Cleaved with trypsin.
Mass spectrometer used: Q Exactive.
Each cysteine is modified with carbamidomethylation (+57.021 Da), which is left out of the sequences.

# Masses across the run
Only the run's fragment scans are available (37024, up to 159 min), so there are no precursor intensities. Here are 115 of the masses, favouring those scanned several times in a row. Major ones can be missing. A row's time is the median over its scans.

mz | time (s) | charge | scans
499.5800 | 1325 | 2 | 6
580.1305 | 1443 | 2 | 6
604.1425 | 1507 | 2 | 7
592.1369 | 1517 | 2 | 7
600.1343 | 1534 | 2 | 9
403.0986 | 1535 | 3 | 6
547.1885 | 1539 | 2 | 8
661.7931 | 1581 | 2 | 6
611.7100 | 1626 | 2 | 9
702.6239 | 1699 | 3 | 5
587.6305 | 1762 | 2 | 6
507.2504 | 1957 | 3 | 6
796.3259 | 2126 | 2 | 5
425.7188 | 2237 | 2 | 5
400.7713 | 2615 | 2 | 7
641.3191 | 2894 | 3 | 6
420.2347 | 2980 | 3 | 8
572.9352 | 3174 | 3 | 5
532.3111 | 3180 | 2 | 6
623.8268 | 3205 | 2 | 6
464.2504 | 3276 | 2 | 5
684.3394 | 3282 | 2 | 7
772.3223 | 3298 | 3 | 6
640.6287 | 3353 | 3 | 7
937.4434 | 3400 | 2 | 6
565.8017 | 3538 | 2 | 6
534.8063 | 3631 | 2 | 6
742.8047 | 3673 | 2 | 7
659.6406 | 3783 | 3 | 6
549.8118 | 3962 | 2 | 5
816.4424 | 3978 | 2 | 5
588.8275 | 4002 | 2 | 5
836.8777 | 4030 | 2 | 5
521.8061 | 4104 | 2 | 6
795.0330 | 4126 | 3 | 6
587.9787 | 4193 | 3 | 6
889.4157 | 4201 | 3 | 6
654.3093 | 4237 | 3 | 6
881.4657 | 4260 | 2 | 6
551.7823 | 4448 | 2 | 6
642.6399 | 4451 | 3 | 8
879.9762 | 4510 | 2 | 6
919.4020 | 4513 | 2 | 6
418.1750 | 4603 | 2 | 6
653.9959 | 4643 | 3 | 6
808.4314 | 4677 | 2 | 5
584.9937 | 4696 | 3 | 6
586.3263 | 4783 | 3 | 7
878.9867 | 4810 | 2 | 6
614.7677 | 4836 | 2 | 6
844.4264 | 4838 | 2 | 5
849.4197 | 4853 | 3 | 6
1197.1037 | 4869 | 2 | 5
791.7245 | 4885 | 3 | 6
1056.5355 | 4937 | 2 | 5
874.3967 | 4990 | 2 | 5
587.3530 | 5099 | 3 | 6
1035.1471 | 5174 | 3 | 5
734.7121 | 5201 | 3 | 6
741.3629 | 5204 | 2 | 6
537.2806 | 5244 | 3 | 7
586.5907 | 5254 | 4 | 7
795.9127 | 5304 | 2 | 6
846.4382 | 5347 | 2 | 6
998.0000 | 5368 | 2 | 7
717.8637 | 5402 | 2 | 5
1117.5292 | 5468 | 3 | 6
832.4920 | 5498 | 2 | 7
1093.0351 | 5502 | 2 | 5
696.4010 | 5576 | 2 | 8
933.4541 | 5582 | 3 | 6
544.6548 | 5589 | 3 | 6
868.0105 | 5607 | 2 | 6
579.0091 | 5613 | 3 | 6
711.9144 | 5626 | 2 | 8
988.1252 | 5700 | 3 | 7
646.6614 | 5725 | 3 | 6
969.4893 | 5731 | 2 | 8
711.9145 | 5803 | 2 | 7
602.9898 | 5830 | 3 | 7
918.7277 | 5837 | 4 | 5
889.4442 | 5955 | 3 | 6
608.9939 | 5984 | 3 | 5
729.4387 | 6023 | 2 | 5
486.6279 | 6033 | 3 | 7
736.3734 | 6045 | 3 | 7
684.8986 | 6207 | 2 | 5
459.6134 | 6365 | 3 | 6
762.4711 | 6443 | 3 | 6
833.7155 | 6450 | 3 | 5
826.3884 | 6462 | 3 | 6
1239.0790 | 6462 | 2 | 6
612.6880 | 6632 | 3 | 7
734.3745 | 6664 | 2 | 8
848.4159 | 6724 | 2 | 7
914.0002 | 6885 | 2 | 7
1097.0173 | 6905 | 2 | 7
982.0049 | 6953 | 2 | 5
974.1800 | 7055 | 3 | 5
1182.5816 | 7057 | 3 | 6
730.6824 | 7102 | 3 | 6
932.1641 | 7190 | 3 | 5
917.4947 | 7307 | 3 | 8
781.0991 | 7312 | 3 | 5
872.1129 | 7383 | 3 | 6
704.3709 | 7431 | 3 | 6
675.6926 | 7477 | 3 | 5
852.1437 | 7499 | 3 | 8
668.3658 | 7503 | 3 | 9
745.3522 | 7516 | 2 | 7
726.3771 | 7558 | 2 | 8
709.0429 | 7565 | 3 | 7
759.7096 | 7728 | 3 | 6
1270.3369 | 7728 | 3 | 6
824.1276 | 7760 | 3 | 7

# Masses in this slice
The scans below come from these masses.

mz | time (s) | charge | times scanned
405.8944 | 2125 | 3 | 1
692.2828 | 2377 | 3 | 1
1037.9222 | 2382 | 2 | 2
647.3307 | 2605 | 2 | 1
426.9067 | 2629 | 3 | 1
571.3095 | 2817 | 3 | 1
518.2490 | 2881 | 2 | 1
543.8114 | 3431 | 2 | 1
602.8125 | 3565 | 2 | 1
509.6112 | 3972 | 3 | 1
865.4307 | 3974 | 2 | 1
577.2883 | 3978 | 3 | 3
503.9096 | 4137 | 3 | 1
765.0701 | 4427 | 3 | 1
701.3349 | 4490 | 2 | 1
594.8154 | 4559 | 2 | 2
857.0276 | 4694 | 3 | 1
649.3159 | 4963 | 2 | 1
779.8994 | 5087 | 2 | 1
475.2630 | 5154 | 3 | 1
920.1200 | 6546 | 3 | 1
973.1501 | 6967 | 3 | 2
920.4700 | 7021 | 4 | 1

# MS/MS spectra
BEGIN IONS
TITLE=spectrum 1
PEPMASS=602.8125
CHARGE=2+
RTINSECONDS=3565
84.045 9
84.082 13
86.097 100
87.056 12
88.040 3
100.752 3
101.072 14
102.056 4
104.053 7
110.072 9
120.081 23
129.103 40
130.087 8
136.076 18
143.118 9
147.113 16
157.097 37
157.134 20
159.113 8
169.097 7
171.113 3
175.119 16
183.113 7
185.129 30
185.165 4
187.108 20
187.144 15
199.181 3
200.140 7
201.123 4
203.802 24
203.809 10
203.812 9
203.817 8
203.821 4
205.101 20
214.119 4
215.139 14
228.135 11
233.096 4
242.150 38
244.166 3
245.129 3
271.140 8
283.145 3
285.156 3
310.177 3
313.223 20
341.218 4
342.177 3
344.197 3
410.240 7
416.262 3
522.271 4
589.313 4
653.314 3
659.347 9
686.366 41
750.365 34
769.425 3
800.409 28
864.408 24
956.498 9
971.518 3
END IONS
Assignment: LAGVNPMSLM[+15.9949]R
How sure: 95%
Could also be: LAGVNPM[+15.9949]SLMR (confidence 5%)
Ion assignments (first sequence):
86.097: imm. L/I
87.056: imm. N
104.053: imm. M
157.134: a2
175.119: y1
185.129: b2
228.135: internal-AGV
242.150: b3
271.140: internal-GVN
313.223: a4
341.218: b4
342.177: internal-AGVN
522.271: y4
589.313: y5-CH4SO
653.314: y5
686.366: y6-CH4SO
750.365: y6
800.409: y7-CH4SO
864.408: y7
956.498: y9-CH4SO

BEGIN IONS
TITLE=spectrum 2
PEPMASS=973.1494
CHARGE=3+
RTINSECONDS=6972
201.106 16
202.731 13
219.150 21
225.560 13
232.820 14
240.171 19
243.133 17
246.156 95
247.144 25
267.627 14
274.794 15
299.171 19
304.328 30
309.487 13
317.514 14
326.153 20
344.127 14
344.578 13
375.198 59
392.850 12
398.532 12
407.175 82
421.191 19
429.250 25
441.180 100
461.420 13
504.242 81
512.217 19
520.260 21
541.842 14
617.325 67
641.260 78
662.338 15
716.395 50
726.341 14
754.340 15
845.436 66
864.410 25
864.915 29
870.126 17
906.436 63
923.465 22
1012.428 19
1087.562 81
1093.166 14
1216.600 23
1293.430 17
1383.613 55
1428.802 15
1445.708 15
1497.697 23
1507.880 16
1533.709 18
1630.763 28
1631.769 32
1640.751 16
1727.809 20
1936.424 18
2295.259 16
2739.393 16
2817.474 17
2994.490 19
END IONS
Assignment: VANLFNTYPGLPPMDAELEEVLEEAR
How sure: 90%
Ion assignments:
246.156: y2
299.171: internal-ANL
326.153: internal-PPM
344.127: internal-PMD
375.198: y3
441.180: internal-PPMD
504.242: y4
512.217: internal-PPMDA
617.325: y5
641.260: internal-PPMDAE
716.395: y6
845.436: y7
864.410: y15^2
864.915: y15^2+i
906.436: b8-NH3
923.465: b8
1087.562: y9
1216.600: y10
1533.709: y13
1727.809: y15

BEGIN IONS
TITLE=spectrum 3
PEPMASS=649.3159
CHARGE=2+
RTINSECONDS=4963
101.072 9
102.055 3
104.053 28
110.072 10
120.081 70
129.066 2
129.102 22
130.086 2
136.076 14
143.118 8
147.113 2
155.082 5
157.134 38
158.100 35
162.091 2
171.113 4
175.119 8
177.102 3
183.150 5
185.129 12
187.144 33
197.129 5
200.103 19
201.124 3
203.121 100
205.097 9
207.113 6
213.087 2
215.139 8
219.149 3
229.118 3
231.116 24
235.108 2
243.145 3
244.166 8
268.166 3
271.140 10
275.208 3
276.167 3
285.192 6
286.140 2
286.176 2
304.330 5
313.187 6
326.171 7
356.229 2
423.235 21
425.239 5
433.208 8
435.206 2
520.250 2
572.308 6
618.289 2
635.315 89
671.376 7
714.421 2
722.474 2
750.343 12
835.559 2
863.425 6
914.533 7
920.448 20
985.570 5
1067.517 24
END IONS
Assignment: MVFGIDPDFTR
How sure: 99%
Ion assignments:
104.053: imm. M
120.081: imm. F
143.118: internal-GI-CO
171.113: internal-GI
175.119: y1
177.102: internal-FG-CO
201.124: internal-ID-CO
203.121: a2
205.097: internal-FG
213.087: internal-DP
229.118: internal-ID
231.116: b2
276.167: y2
286.140: internal-GID
326.171: internal-IDP
423.235: y3
433.208: internal-FGID
435.206: b4
520.250: y4-H2O
618.289: y5-NH3
635.315: y5
750.343: y6
863.425: y7
920.448: y8
1067.517: y9
Probable second peptide in the scan: AGAIAPIDVFVPK/2 at m/z 649.38, with b2 129.066, y1 147.113, b3 200.103, y2 244.166, b4 313.187, y8 914.533, y9 985.570

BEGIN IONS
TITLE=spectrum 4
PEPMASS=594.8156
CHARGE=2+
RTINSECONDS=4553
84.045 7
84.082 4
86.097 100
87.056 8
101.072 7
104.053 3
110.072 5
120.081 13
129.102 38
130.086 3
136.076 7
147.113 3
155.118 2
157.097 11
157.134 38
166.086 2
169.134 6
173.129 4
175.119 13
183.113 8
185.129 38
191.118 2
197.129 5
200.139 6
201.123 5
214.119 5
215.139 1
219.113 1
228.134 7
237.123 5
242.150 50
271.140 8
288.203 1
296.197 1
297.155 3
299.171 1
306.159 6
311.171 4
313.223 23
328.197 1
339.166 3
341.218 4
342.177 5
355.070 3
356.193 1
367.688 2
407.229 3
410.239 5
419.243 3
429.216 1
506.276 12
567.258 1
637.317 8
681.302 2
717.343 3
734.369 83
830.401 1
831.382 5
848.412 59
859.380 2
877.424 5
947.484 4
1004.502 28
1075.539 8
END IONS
Compared with scan 1, the neutral mass is about 15.99 Da lighter. Shared peaks include scan 1's b2, b3, b4 and y1. Moved by the same mass: scan 1's y4 to 506.276, y5 to 637.317, y6 to 734.369, y7 to 848.412.
Assignment: LAGVNPMSLMR
How sure: 99%
Ion assignments:
86.097: imm. L/I
87.056: imm. N
104.053: imm. M
129.102: internal-GV-CO
157.097: internal-GV
157.134: a2
173.129: internal-SL-CO
175.119: y1
183.113: internal-SL-H2O
185.129: b2
201.123: internal-SL
214.119: internal-VN
228.134: internal-AGV
242.150: b3
271.140: internal-GVN
306.159: y2
311.171: internal-VNP
313.223: a4
341.218: b4
342.177: internal-AGVN
367.688: y6^2
419.243: y3
429.216: internal-PMSL
506.276: y4
637.317: y5
717.343: y6-NH3
734.369: y6
830.401: y7-H2O
831.382: y7-NH3
848.412: y7
947.484: y8
1004.502: y9
1075.539: y10

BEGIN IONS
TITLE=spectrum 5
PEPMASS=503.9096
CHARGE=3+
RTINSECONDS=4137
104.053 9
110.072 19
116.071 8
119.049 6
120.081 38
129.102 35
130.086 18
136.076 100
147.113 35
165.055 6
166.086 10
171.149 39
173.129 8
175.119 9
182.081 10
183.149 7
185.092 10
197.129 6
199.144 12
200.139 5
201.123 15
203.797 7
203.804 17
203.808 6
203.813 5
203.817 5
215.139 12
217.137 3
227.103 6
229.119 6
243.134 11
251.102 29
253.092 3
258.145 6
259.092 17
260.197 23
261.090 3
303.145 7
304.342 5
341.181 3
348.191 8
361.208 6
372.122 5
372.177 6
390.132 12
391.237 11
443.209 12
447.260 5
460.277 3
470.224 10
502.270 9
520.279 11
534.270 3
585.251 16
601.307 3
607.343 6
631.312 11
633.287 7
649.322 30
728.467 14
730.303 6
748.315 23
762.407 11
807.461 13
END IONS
Assignment: not identified

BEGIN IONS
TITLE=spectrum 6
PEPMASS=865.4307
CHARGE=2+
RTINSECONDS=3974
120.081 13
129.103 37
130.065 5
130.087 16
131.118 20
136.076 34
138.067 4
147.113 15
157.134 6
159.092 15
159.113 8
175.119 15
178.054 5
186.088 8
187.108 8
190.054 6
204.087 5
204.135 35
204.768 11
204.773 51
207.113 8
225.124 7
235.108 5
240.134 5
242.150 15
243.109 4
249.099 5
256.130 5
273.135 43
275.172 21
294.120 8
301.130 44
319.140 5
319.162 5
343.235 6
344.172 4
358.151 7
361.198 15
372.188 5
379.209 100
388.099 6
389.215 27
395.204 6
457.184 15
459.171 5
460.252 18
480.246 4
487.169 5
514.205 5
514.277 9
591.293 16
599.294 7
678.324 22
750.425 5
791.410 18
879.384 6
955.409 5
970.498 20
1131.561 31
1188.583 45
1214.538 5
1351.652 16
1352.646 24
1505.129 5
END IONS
Assignment: LQHYGPGWLSMANAGK
How sure: 99%
Ion assignments:
129.103: y1-H2O
130.087: y1-NH3
136.076: imm. Y
147.113: y1
159.092: imm. W
186.088: internal-AN
187.108: y2-NH3
204.135: y2
225.124: b2-NH3
242.150: b2
243.109: internal-NAG
273.135: internal-HY-CO
275.172: y3
301.130: internal-HY
358.151: internal-HYG
361.198: b3-H2O
372.188: y4-NH3
379.209: b3
389.215: y4
460.252: y5
480.246: y9-H2O^2
591.293: y6
599.294: b5
678.324: y7
791.410: y8
1131.561: y11
1188.583: y12
1351.652: y13
1352.646: y13+i

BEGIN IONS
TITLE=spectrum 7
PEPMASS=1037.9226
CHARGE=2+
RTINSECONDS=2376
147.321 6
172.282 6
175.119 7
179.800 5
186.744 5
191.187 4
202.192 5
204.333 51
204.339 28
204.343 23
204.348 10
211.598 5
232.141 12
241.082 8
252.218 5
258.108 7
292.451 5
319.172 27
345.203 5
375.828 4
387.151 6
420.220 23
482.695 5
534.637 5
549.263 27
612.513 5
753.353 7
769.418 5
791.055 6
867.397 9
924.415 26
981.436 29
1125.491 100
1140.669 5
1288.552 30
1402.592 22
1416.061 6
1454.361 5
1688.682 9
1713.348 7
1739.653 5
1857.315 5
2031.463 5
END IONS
Assignment: GAEEGDNNYSGGGGGGFETSGR
How sure: 99%
Ion assignments:
175.119: y1
232.141: y2
258.108: b3
319.172: y3
387.151: b4
420.220: y4
549.263: y5
753.353: y7
867.397: y9
924.415: y10
981.436: y11
1125.491: y13
1288.552: y14
1402.592: y15
1688.682: y18
1739.653: b19-NH3

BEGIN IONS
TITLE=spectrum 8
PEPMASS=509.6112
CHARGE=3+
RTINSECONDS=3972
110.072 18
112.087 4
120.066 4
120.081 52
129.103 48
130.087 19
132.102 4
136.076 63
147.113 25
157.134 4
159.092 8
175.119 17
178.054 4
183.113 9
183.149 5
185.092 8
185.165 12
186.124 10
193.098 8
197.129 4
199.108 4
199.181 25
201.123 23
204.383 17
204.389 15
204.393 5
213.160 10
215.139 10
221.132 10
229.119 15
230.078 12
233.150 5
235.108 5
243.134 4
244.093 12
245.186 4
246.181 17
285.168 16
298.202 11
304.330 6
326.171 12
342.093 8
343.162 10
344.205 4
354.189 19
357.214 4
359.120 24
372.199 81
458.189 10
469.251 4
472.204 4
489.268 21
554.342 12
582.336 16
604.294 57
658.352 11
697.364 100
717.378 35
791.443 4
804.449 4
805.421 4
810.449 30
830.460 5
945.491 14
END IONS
Assignment: RQSPIDLIDNEVK
How sure: 99%
Ion assignments:
112.087: imm. R-NH3
129.103: y1-H2O
130.087: y1-NH3
147.113: y1
185.092: internal-SP
201.123: internal-ID-CO
229.119: internal-ID
230.078: internal-DN
244.093: internal-NE
246.181: y2
285.168: b2
326.171: internal-PID
343.162: internal-IDN
344.205: a3
354.189: b3-H2O
357.214: y3-H2O
359.120: internal-DNE
372.199: b3
458.189: internal-DNEV
469.251: b4
472.204: internal-IDNE
489.268: y4
554.342: a5
582.336: b5
604.294: y5
697.364: b6
717.378: y6
810.449: b7
830.460: y7
945.491: y8

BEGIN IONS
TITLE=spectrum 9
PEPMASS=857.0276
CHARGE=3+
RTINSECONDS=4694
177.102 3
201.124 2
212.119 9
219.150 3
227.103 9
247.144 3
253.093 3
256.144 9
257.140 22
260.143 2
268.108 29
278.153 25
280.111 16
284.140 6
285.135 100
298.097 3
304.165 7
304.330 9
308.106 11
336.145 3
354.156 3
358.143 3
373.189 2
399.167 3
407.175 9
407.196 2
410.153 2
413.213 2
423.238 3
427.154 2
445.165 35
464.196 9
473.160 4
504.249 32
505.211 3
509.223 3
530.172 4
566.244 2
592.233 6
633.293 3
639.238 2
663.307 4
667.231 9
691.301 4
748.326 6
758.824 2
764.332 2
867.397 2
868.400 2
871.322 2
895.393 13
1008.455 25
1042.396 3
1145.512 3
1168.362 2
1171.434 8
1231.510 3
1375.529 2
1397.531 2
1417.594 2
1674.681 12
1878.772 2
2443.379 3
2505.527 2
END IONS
Assignment: FHCFVGFPSDDDHPFMEPEMK
How sure: 99%
Ion assignments:
219.150: internal-FV-CO
227.103: internal-EP
247.144: internal-FV
253.093: internal-DH
257.140: a2
260.143: y2-H2O
278.153: y2
280.111: internal-CF-CO
285.135: b2
298.097: internal-HC
304.165: internal-FVG
308.106: internal-CF
358.143: internal-MEP
407.175: internal-CFV
407.196: y3
427.154: b3-H2O
445.165: b3
464.196: internal-CFVG
504.249: y4
505.211: internal-PFME
530.172: internal-PSDDD
592.233: b4
633.293: y5
663.307: a5
667.231: internal-PSDDDH
691.301: b5
748.326: b6
764.332: y6
867.397: a7
895.393: b7
1008.455: y8
1145.512: y9
1674.681: y14
1878.772: y16

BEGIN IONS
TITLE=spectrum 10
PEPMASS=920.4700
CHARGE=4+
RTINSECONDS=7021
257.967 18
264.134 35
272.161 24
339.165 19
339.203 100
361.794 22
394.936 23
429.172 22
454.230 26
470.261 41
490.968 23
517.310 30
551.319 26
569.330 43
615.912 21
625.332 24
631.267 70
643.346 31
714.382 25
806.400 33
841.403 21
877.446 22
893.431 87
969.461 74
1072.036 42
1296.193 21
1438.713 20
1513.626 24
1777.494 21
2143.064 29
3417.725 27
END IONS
Assignment: TTANQDPLQPTTGLVPLLGFDVWEHAYYLQYK
How sure: 60%
Ion assignments:
272.161: internal-TGL
339.203: internal-PLQ
429.172: internal-ANQD
454.230: internal-QDPL
470.261: internal-PTTGL
551.319: y4
569.330: internal-PTTGLV
631.267: b6
643.346: internal-PLLGFD
714.382: y5
841.403: b8
877.446: y6
969.461: b9
1438.713: b14

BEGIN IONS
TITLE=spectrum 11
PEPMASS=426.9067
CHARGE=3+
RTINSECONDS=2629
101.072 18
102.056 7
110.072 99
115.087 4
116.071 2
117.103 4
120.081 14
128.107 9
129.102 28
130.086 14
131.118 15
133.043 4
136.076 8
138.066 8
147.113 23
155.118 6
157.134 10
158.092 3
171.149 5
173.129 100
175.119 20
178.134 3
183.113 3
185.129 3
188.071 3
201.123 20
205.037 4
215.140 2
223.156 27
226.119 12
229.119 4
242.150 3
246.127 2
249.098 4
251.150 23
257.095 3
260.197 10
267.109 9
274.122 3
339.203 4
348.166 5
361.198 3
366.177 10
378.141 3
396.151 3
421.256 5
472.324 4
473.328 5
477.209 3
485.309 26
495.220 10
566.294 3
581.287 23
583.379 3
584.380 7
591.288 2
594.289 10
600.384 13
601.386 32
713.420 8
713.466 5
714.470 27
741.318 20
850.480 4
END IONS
Assignment: TVVEHEVPQLK
How sure: 99%
Ion assignments:
101.072: imm. Q
102.056: imm. E
110.072: imm. H
129.102: y1-H2O
130.086: y1-NH3
147.113: y1
173.129: a2
183.113: b2-H2O
201.123: b2
226.119: internal-PQ
229.119: internal-VE
242.150: internal-QL
249.098: internal-EH-H2O
260.197: y2
267.109: internal-EH
339.203: internal-PQL
348.166: internal-VEH-H2O
366.177: internal-VEH
378.141: internal-EHE-H2O
396.151: internal-EHE
485.309: y4
495.220: internal-VEHE
566.294: b5
584.380: y5
713.420: y6
850.480: y7

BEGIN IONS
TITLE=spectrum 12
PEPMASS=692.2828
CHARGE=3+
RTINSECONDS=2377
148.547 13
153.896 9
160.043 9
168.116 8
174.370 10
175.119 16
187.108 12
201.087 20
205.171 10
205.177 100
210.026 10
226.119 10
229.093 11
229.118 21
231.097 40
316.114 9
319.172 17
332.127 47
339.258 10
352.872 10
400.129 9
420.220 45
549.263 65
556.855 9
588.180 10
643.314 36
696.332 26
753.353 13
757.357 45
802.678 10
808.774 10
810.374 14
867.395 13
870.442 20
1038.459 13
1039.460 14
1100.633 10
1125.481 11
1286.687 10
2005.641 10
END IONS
Same neutral mass as scan 7, in a different charge state and at about the same time. Recurring here: that scan's y1, y3, y4, y5, y7 and y9.
Assignment: GAEEGDNNYSGGGGGGFETSGR
How sure: 90%
Ion assignments:
175.119: y1
229.093: internal-GGGG
316.114: internal-EEG
319.172: y3
420.220: y4
549.263: y5
696.332: y6
753.353: y7
810.374: y8
867.395: y9
1038.459: y12
1039.460: y12+i

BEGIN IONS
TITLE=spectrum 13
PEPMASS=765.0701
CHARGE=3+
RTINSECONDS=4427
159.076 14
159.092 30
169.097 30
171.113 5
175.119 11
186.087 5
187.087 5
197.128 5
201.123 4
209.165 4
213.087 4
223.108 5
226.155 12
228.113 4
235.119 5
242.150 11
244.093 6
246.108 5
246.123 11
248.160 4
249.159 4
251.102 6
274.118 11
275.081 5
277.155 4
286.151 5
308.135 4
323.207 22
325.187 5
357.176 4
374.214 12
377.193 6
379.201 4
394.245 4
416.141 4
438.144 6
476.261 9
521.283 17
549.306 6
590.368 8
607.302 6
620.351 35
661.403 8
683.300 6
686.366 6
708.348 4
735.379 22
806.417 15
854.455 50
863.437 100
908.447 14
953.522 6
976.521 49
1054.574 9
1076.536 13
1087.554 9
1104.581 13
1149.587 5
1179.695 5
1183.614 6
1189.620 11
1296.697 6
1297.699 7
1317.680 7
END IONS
Assignment: APPKPAVGQDDLQLGADVFAQR
How sure: 99%
Ion assignments:
169.097: b2
171.113: internal-AV
175.119: y1
186.087: internal-GQ
226.155: internal-PK
242.150: internal-LQ
244.093: internal-QD
286.151: y2-NH3
323.207: internal-PPK
325.187: internal-PAVG
357.176: internal-DLQ
374.214: y3
394.245: b4
416.141: internal-GQDD
521.283: y4
590.368: internal-PPKPAV
620.351: y5
661.403: b7
735.379: y6
806.417: y7
863.437: y8
976.521: y9
1076.536: b11
1087.554: y10-NH3
1104.581: y10
1189.620: b12
1317.680: b13

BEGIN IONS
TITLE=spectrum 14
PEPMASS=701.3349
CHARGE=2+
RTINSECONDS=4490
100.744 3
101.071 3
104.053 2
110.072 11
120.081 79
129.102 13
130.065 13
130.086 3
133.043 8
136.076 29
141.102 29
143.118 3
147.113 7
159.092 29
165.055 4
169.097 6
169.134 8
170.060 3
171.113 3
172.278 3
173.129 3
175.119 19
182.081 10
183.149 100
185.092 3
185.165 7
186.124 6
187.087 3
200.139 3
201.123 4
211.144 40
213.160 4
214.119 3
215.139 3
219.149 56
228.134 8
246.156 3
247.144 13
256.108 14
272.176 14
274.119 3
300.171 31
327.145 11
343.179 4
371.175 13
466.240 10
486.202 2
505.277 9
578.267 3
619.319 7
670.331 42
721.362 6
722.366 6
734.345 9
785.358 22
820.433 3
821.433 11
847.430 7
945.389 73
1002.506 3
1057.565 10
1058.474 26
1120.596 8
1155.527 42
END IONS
Assignment: FVPLCDGFGAYR
How sure: 99%
Ion assignments:
120.081: imm. F
133.043: imm. C(cam)
136.076: imm. Y
175.119: y1
183.149: internal-PL-CO
211.144: internal-PL
219.149: a2
247.144: b2
371.175: internal-PLC
466.240: y4
486.202: internal-PLCD
578.267: y10^2
670.331: y6
785.358: y7
945.389: y8
1058.474: y9
1155.527: y10
Probable second peptide in the scan: WSAPLIDNPNFK/2 at m/z 701.36, with y1 147.113, b2 274.119, y4 505.277, y5 619.319, y6 734.345, y7 847.430, y9 1057.565

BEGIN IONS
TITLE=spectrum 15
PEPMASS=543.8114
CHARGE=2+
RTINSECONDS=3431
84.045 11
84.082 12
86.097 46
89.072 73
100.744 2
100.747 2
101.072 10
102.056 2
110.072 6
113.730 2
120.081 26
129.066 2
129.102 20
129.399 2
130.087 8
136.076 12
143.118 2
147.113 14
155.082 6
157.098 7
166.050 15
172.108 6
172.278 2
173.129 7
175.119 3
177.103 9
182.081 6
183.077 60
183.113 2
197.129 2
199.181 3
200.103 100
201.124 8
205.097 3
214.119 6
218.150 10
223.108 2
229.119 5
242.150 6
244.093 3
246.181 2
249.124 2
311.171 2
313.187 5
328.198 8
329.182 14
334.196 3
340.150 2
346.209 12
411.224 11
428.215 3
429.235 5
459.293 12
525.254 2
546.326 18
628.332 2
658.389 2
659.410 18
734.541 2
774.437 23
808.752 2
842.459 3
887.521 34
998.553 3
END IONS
Assignment: AQLDLSLQAK
How sure: 99%
Ion assignments:
84.045: imm. Q-NH3
84.082: imm. K-NH3
86.097: imm. L/I
101.072: imm. Q
129.102: y1-H2O
130.087: y1-NH3
147.113: y1
172.108: a2
183.077: b2-NH3
200.103: b2
201.124: y2-NH3
218.150: y2
229.119: internal-LD
242.150: internal-QL
313.187: b3
328.198: y3-H2O
329.182: y3-NH3
346.209: y3
428.215: b4
429.235: internal-LDLS
459.293: y4
546.326: y5
628.332: b6
659.410: y6
774.437: y7
887.521: y8
998.553: y9-NH3

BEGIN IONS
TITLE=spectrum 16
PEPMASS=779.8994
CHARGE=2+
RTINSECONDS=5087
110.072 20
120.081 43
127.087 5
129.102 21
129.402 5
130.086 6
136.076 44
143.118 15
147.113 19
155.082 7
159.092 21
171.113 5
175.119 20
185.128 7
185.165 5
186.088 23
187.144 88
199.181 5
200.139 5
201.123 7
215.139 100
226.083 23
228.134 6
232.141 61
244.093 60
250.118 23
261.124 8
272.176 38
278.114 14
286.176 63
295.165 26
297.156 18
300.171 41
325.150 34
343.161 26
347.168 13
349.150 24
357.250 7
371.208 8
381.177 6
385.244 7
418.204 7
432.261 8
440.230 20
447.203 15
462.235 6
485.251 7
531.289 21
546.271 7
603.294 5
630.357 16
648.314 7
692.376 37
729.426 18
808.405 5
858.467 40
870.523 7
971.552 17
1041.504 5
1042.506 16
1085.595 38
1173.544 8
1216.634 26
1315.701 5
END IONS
Assignment: ENVMNLEVVLADGR
How sure: 99%
Ion assignments:
175.119: y1
226.083: b2-H2O
232.141: y2
244.093: b2
325.150: b3-H2O
343.161: b3
347.168: y3
418.204: y4
531.289: y5
630.357: y6
729.426: y7
858.467: y8
971.552: y9
1085.595: y10
1216.634: y11
1315.701: y12

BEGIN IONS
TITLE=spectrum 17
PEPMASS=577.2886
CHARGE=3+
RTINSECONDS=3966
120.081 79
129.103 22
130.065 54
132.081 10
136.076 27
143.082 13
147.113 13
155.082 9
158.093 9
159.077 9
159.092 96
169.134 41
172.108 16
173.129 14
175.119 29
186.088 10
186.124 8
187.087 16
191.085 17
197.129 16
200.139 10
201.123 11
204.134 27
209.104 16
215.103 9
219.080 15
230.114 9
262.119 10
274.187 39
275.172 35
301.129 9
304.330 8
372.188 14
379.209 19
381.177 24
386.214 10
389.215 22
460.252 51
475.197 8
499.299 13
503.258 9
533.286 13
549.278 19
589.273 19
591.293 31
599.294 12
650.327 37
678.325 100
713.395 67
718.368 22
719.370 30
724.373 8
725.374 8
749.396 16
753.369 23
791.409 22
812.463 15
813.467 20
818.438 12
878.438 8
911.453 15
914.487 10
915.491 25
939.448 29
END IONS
The same neutral mass as scan 6, at another charge and at about the same time. Shared peaks include that scan's y1, y2, y3, y4, y5, y6, y7 and y8.
Assignment: LQHYGPGWLSMANAGK
How sure: 99%
Ion assignments:
129.103: y1-H2O
136.076: imm. Y
147.113: y1
159.092: imm. W
186.124: y2-H2O
204.134: y2
275.172: y3
372.188: y4-NH3
379.209: b3
389.215: y4
460.252: y5
591.293: y6
599.294: b5
678.325: y7
725.374: a7
753.369: b7
791.409: y8
911.453: a8
939.448: b8
Probable second peptide in the scan: RTGAIVDVPVGQGMLGR/3 at m/z 575.99, with y1 175.119, b4 386.214, b5 499.299, y5 533.286, b7 713.395, y7 718.368, b8 812.463, y9 914.487

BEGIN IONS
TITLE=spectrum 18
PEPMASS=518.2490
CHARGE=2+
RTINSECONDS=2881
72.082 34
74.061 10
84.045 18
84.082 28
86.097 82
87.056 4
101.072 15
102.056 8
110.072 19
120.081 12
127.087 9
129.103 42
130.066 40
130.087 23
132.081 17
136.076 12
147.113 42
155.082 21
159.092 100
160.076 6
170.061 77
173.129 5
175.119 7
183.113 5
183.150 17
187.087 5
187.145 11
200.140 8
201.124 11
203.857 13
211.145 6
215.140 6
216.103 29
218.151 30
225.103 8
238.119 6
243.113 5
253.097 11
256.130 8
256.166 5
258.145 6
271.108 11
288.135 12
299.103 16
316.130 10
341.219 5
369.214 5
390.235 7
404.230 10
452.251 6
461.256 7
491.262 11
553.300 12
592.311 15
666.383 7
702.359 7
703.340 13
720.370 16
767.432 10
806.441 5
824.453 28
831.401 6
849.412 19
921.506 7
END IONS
Assignment: WEQTSWAK
How sure: 99%
Ion assignments:
74.061: imm. T
84.045: imm. E-H2O
84.082: imm. K-NH3
101.072: imm. Q
102.056: imm. E
129.103: y1-H2O
130.087: y1-NH3
147.113: y1
159.092: imm. W
200.140: y2-H2O
201.124: y2-NH3
218.151: y2
288.135: a2
316.130: b2
404.230: y3
491.262: y4
592.311: y5
702.359: y6-H2O
703.340: y6-NH3
720.370: y6
831.401: y7-H2O
849.412: y7
Probable second peptide in the scan: LPGTIYTAAK/2 at m/z 517.80, with b2 211.145, b4 369.214, y4 390.235, y5 553.300, y6 666.383, y7 767.432, y8 824.453, y9 921.506

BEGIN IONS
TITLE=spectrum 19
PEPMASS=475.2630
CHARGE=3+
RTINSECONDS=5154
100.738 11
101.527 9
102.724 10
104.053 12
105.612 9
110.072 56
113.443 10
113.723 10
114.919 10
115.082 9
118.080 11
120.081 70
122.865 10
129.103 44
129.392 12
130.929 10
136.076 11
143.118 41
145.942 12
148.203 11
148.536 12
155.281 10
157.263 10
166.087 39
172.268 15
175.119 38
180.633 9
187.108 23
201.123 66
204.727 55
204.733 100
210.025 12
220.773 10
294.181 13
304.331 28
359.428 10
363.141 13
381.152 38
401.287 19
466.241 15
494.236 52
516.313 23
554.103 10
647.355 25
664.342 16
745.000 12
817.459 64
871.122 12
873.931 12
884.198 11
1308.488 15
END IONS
Assignment: HENIIGIMDIIR
How sure: 99%
Ion assignments:
104.053: imm. M
110.072: imm. H
175.119: y1
363.141: b3-H2O
381.152: b3
401.287: y3
466.241: a4
494.236: b4
516.313: y4
647.355: y5
664.342: b6
817.459: y7

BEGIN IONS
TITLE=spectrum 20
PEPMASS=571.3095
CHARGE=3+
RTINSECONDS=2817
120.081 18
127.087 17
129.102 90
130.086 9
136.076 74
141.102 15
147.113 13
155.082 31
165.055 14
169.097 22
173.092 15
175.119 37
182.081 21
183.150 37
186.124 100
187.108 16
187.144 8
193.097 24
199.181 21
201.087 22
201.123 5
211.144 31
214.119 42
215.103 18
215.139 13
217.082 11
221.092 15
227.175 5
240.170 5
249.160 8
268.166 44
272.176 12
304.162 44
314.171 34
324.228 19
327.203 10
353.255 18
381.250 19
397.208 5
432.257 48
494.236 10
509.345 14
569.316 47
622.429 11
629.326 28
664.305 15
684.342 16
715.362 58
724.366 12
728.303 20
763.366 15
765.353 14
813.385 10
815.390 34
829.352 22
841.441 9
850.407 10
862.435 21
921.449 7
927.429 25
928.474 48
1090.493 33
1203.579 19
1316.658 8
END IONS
Assignment: KGPLIIYNEDHGVTR
How sure: 99%
Ion assignments:
136.076: imm. Y
169.097: b2-NH3
175.119: y1
186.124: b2
268.166: internal-GPL
324.228: internal-PLI
381.250: internal-GPLI
432.257: y4
509.345: b5
569.316: y5
622.429: b6
684.342: y6
813.385: y7
927.429: y8
1090.493: y9
1203.579: y10
1316.658: y11

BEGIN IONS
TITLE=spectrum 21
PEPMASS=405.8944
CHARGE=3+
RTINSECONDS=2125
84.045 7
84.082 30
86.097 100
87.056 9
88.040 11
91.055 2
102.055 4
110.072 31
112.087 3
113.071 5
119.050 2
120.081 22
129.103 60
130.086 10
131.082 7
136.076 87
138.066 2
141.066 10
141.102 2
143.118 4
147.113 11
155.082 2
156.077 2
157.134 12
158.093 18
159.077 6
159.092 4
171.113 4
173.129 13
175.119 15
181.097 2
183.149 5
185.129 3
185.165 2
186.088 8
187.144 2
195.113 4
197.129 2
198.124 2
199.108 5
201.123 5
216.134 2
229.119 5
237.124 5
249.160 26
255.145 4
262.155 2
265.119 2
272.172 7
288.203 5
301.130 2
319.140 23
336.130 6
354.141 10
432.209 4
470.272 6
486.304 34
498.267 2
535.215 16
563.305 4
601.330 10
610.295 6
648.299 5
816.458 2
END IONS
Assignment: NALTSKDPTIR
How sure: 98%
Ion assignments:
84.082: imm. K-NH3
86.097: imm. L/I
87.056: a1
88.040: imm. D
112.087: imm. R-NH3
158.093: a2
175.119: y1
186.088: b2
288.203: y2
432.209: internal-TSKD
486.304: y4
601.330: y5
816.458: y7

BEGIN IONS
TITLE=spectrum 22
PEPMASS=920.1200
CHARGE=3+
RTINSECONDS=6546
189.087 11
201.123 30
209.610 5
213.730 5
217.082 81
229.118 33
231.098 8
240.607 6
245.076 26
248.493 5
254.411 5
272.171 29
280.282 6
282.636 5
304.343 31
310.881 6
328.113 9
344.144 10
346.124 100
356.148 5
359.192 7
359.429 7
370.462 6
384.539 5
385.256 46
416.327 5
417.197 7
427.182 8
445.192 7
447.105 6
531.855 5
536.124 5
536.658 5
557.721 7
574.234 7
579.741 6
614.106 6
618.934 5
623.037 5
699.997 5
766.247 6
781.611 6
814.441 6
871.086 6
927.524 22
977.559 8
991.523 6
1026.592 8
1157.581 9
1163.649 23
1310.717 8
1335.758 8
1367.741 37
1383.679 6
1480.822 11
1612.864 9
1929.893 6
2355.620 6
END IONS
Assignment: no peptide assigned

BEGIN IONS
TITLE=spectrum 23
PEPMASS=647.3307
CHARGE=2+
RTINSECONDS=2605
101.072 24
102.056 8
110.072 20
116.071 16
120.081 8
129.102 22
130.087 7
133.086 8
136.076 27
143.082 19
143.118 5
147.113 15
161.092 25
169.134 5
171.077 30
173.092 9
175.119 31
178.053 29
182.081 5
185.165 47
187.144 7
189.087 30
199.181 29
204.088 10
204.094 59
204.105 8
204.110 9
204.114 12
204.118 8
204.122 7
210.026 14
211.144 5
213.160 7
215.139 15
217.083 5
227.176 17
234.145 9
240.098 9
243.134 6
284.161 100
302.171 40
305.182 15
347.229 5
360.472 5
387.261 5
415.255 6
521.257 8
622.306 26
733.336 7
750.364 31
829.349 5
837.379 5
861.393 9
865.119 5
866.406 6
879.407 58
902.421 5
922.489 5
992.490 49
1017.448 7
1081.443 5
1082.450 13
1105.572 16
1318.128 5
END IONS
Assignment: STLLEQTSEASK
How sure: 99%
Ion assignments:
101.072: imm. Q
102.056: imm. E
129.102: y1-H2O
130.087: y1-NH3
147.113: y1
161.092: a2
171.077: b2-H2O
187.144: internal-TL-CO
189.087: b2
199.181: internal-LL-CO
215.139: internal-TL
217.083: internal-SE
227.176: internal-LL
234.145: y2
243.134: internal-LE
284.161: b3-H2O
302.171: b3
305.182: y3
387.261: a4
415.255: b4
521.257: y5
622.306: y6
733.336: y7-NH3
750.364: y7
861.393: y8-H2O
879.407: y8
992.490: y9
1105.572: y10

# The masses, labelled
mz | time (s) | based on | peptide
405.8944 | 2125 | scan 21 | NALTSKDPTIR
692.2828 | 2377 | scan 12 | GAEEGDNNYSGGGGGGFETSGR
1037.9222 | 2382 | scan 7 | GAEEGDNNYSGGGGGGFETSGR
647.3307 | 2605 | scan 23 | STLLEQTSEASK
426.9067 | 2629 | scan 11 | TVVEHEVPQLK
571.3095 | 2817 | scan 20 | KGPLIIYNEDHGVTR
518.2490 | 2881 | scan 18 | WEQTSWAK
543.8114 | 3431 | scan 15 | AQLDLSLQAK
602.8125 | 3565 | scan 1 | LAGVNPMSLM[+15.9949]R (site uncertain)
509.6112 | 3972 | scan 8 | RQSPIDLIDNEVK
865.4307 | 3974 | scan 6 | LQHYGPGWLSMANAGK
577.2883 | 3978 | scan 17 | LQHYGPGWLSMANAGK
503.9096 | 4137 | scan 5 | unassigned
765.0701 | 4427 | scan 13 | APPKPAVGQDDLQLGADVFAQR
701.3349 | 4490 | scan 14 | FVPLCDGFGAYR
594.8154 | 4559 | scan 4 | LAGVNPMSLMR
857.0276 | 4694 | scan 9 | FHCFVGFPSDDDHPFMEPEMK
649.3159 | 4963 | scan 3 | MVFGIDPDFTR
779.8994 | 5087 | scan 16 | ENVMNLEVVLADGR
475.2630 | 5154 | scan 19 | HENIIGIMDIIR
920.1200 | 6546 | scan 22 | unassigned
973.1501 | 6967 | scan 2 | VANLFNTYPGLPPMDAELEEVLEEAR
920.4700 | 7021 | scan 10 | TTANQDPLQPTTGLVPLLGFDVWEHAYYLQYK (uncertain)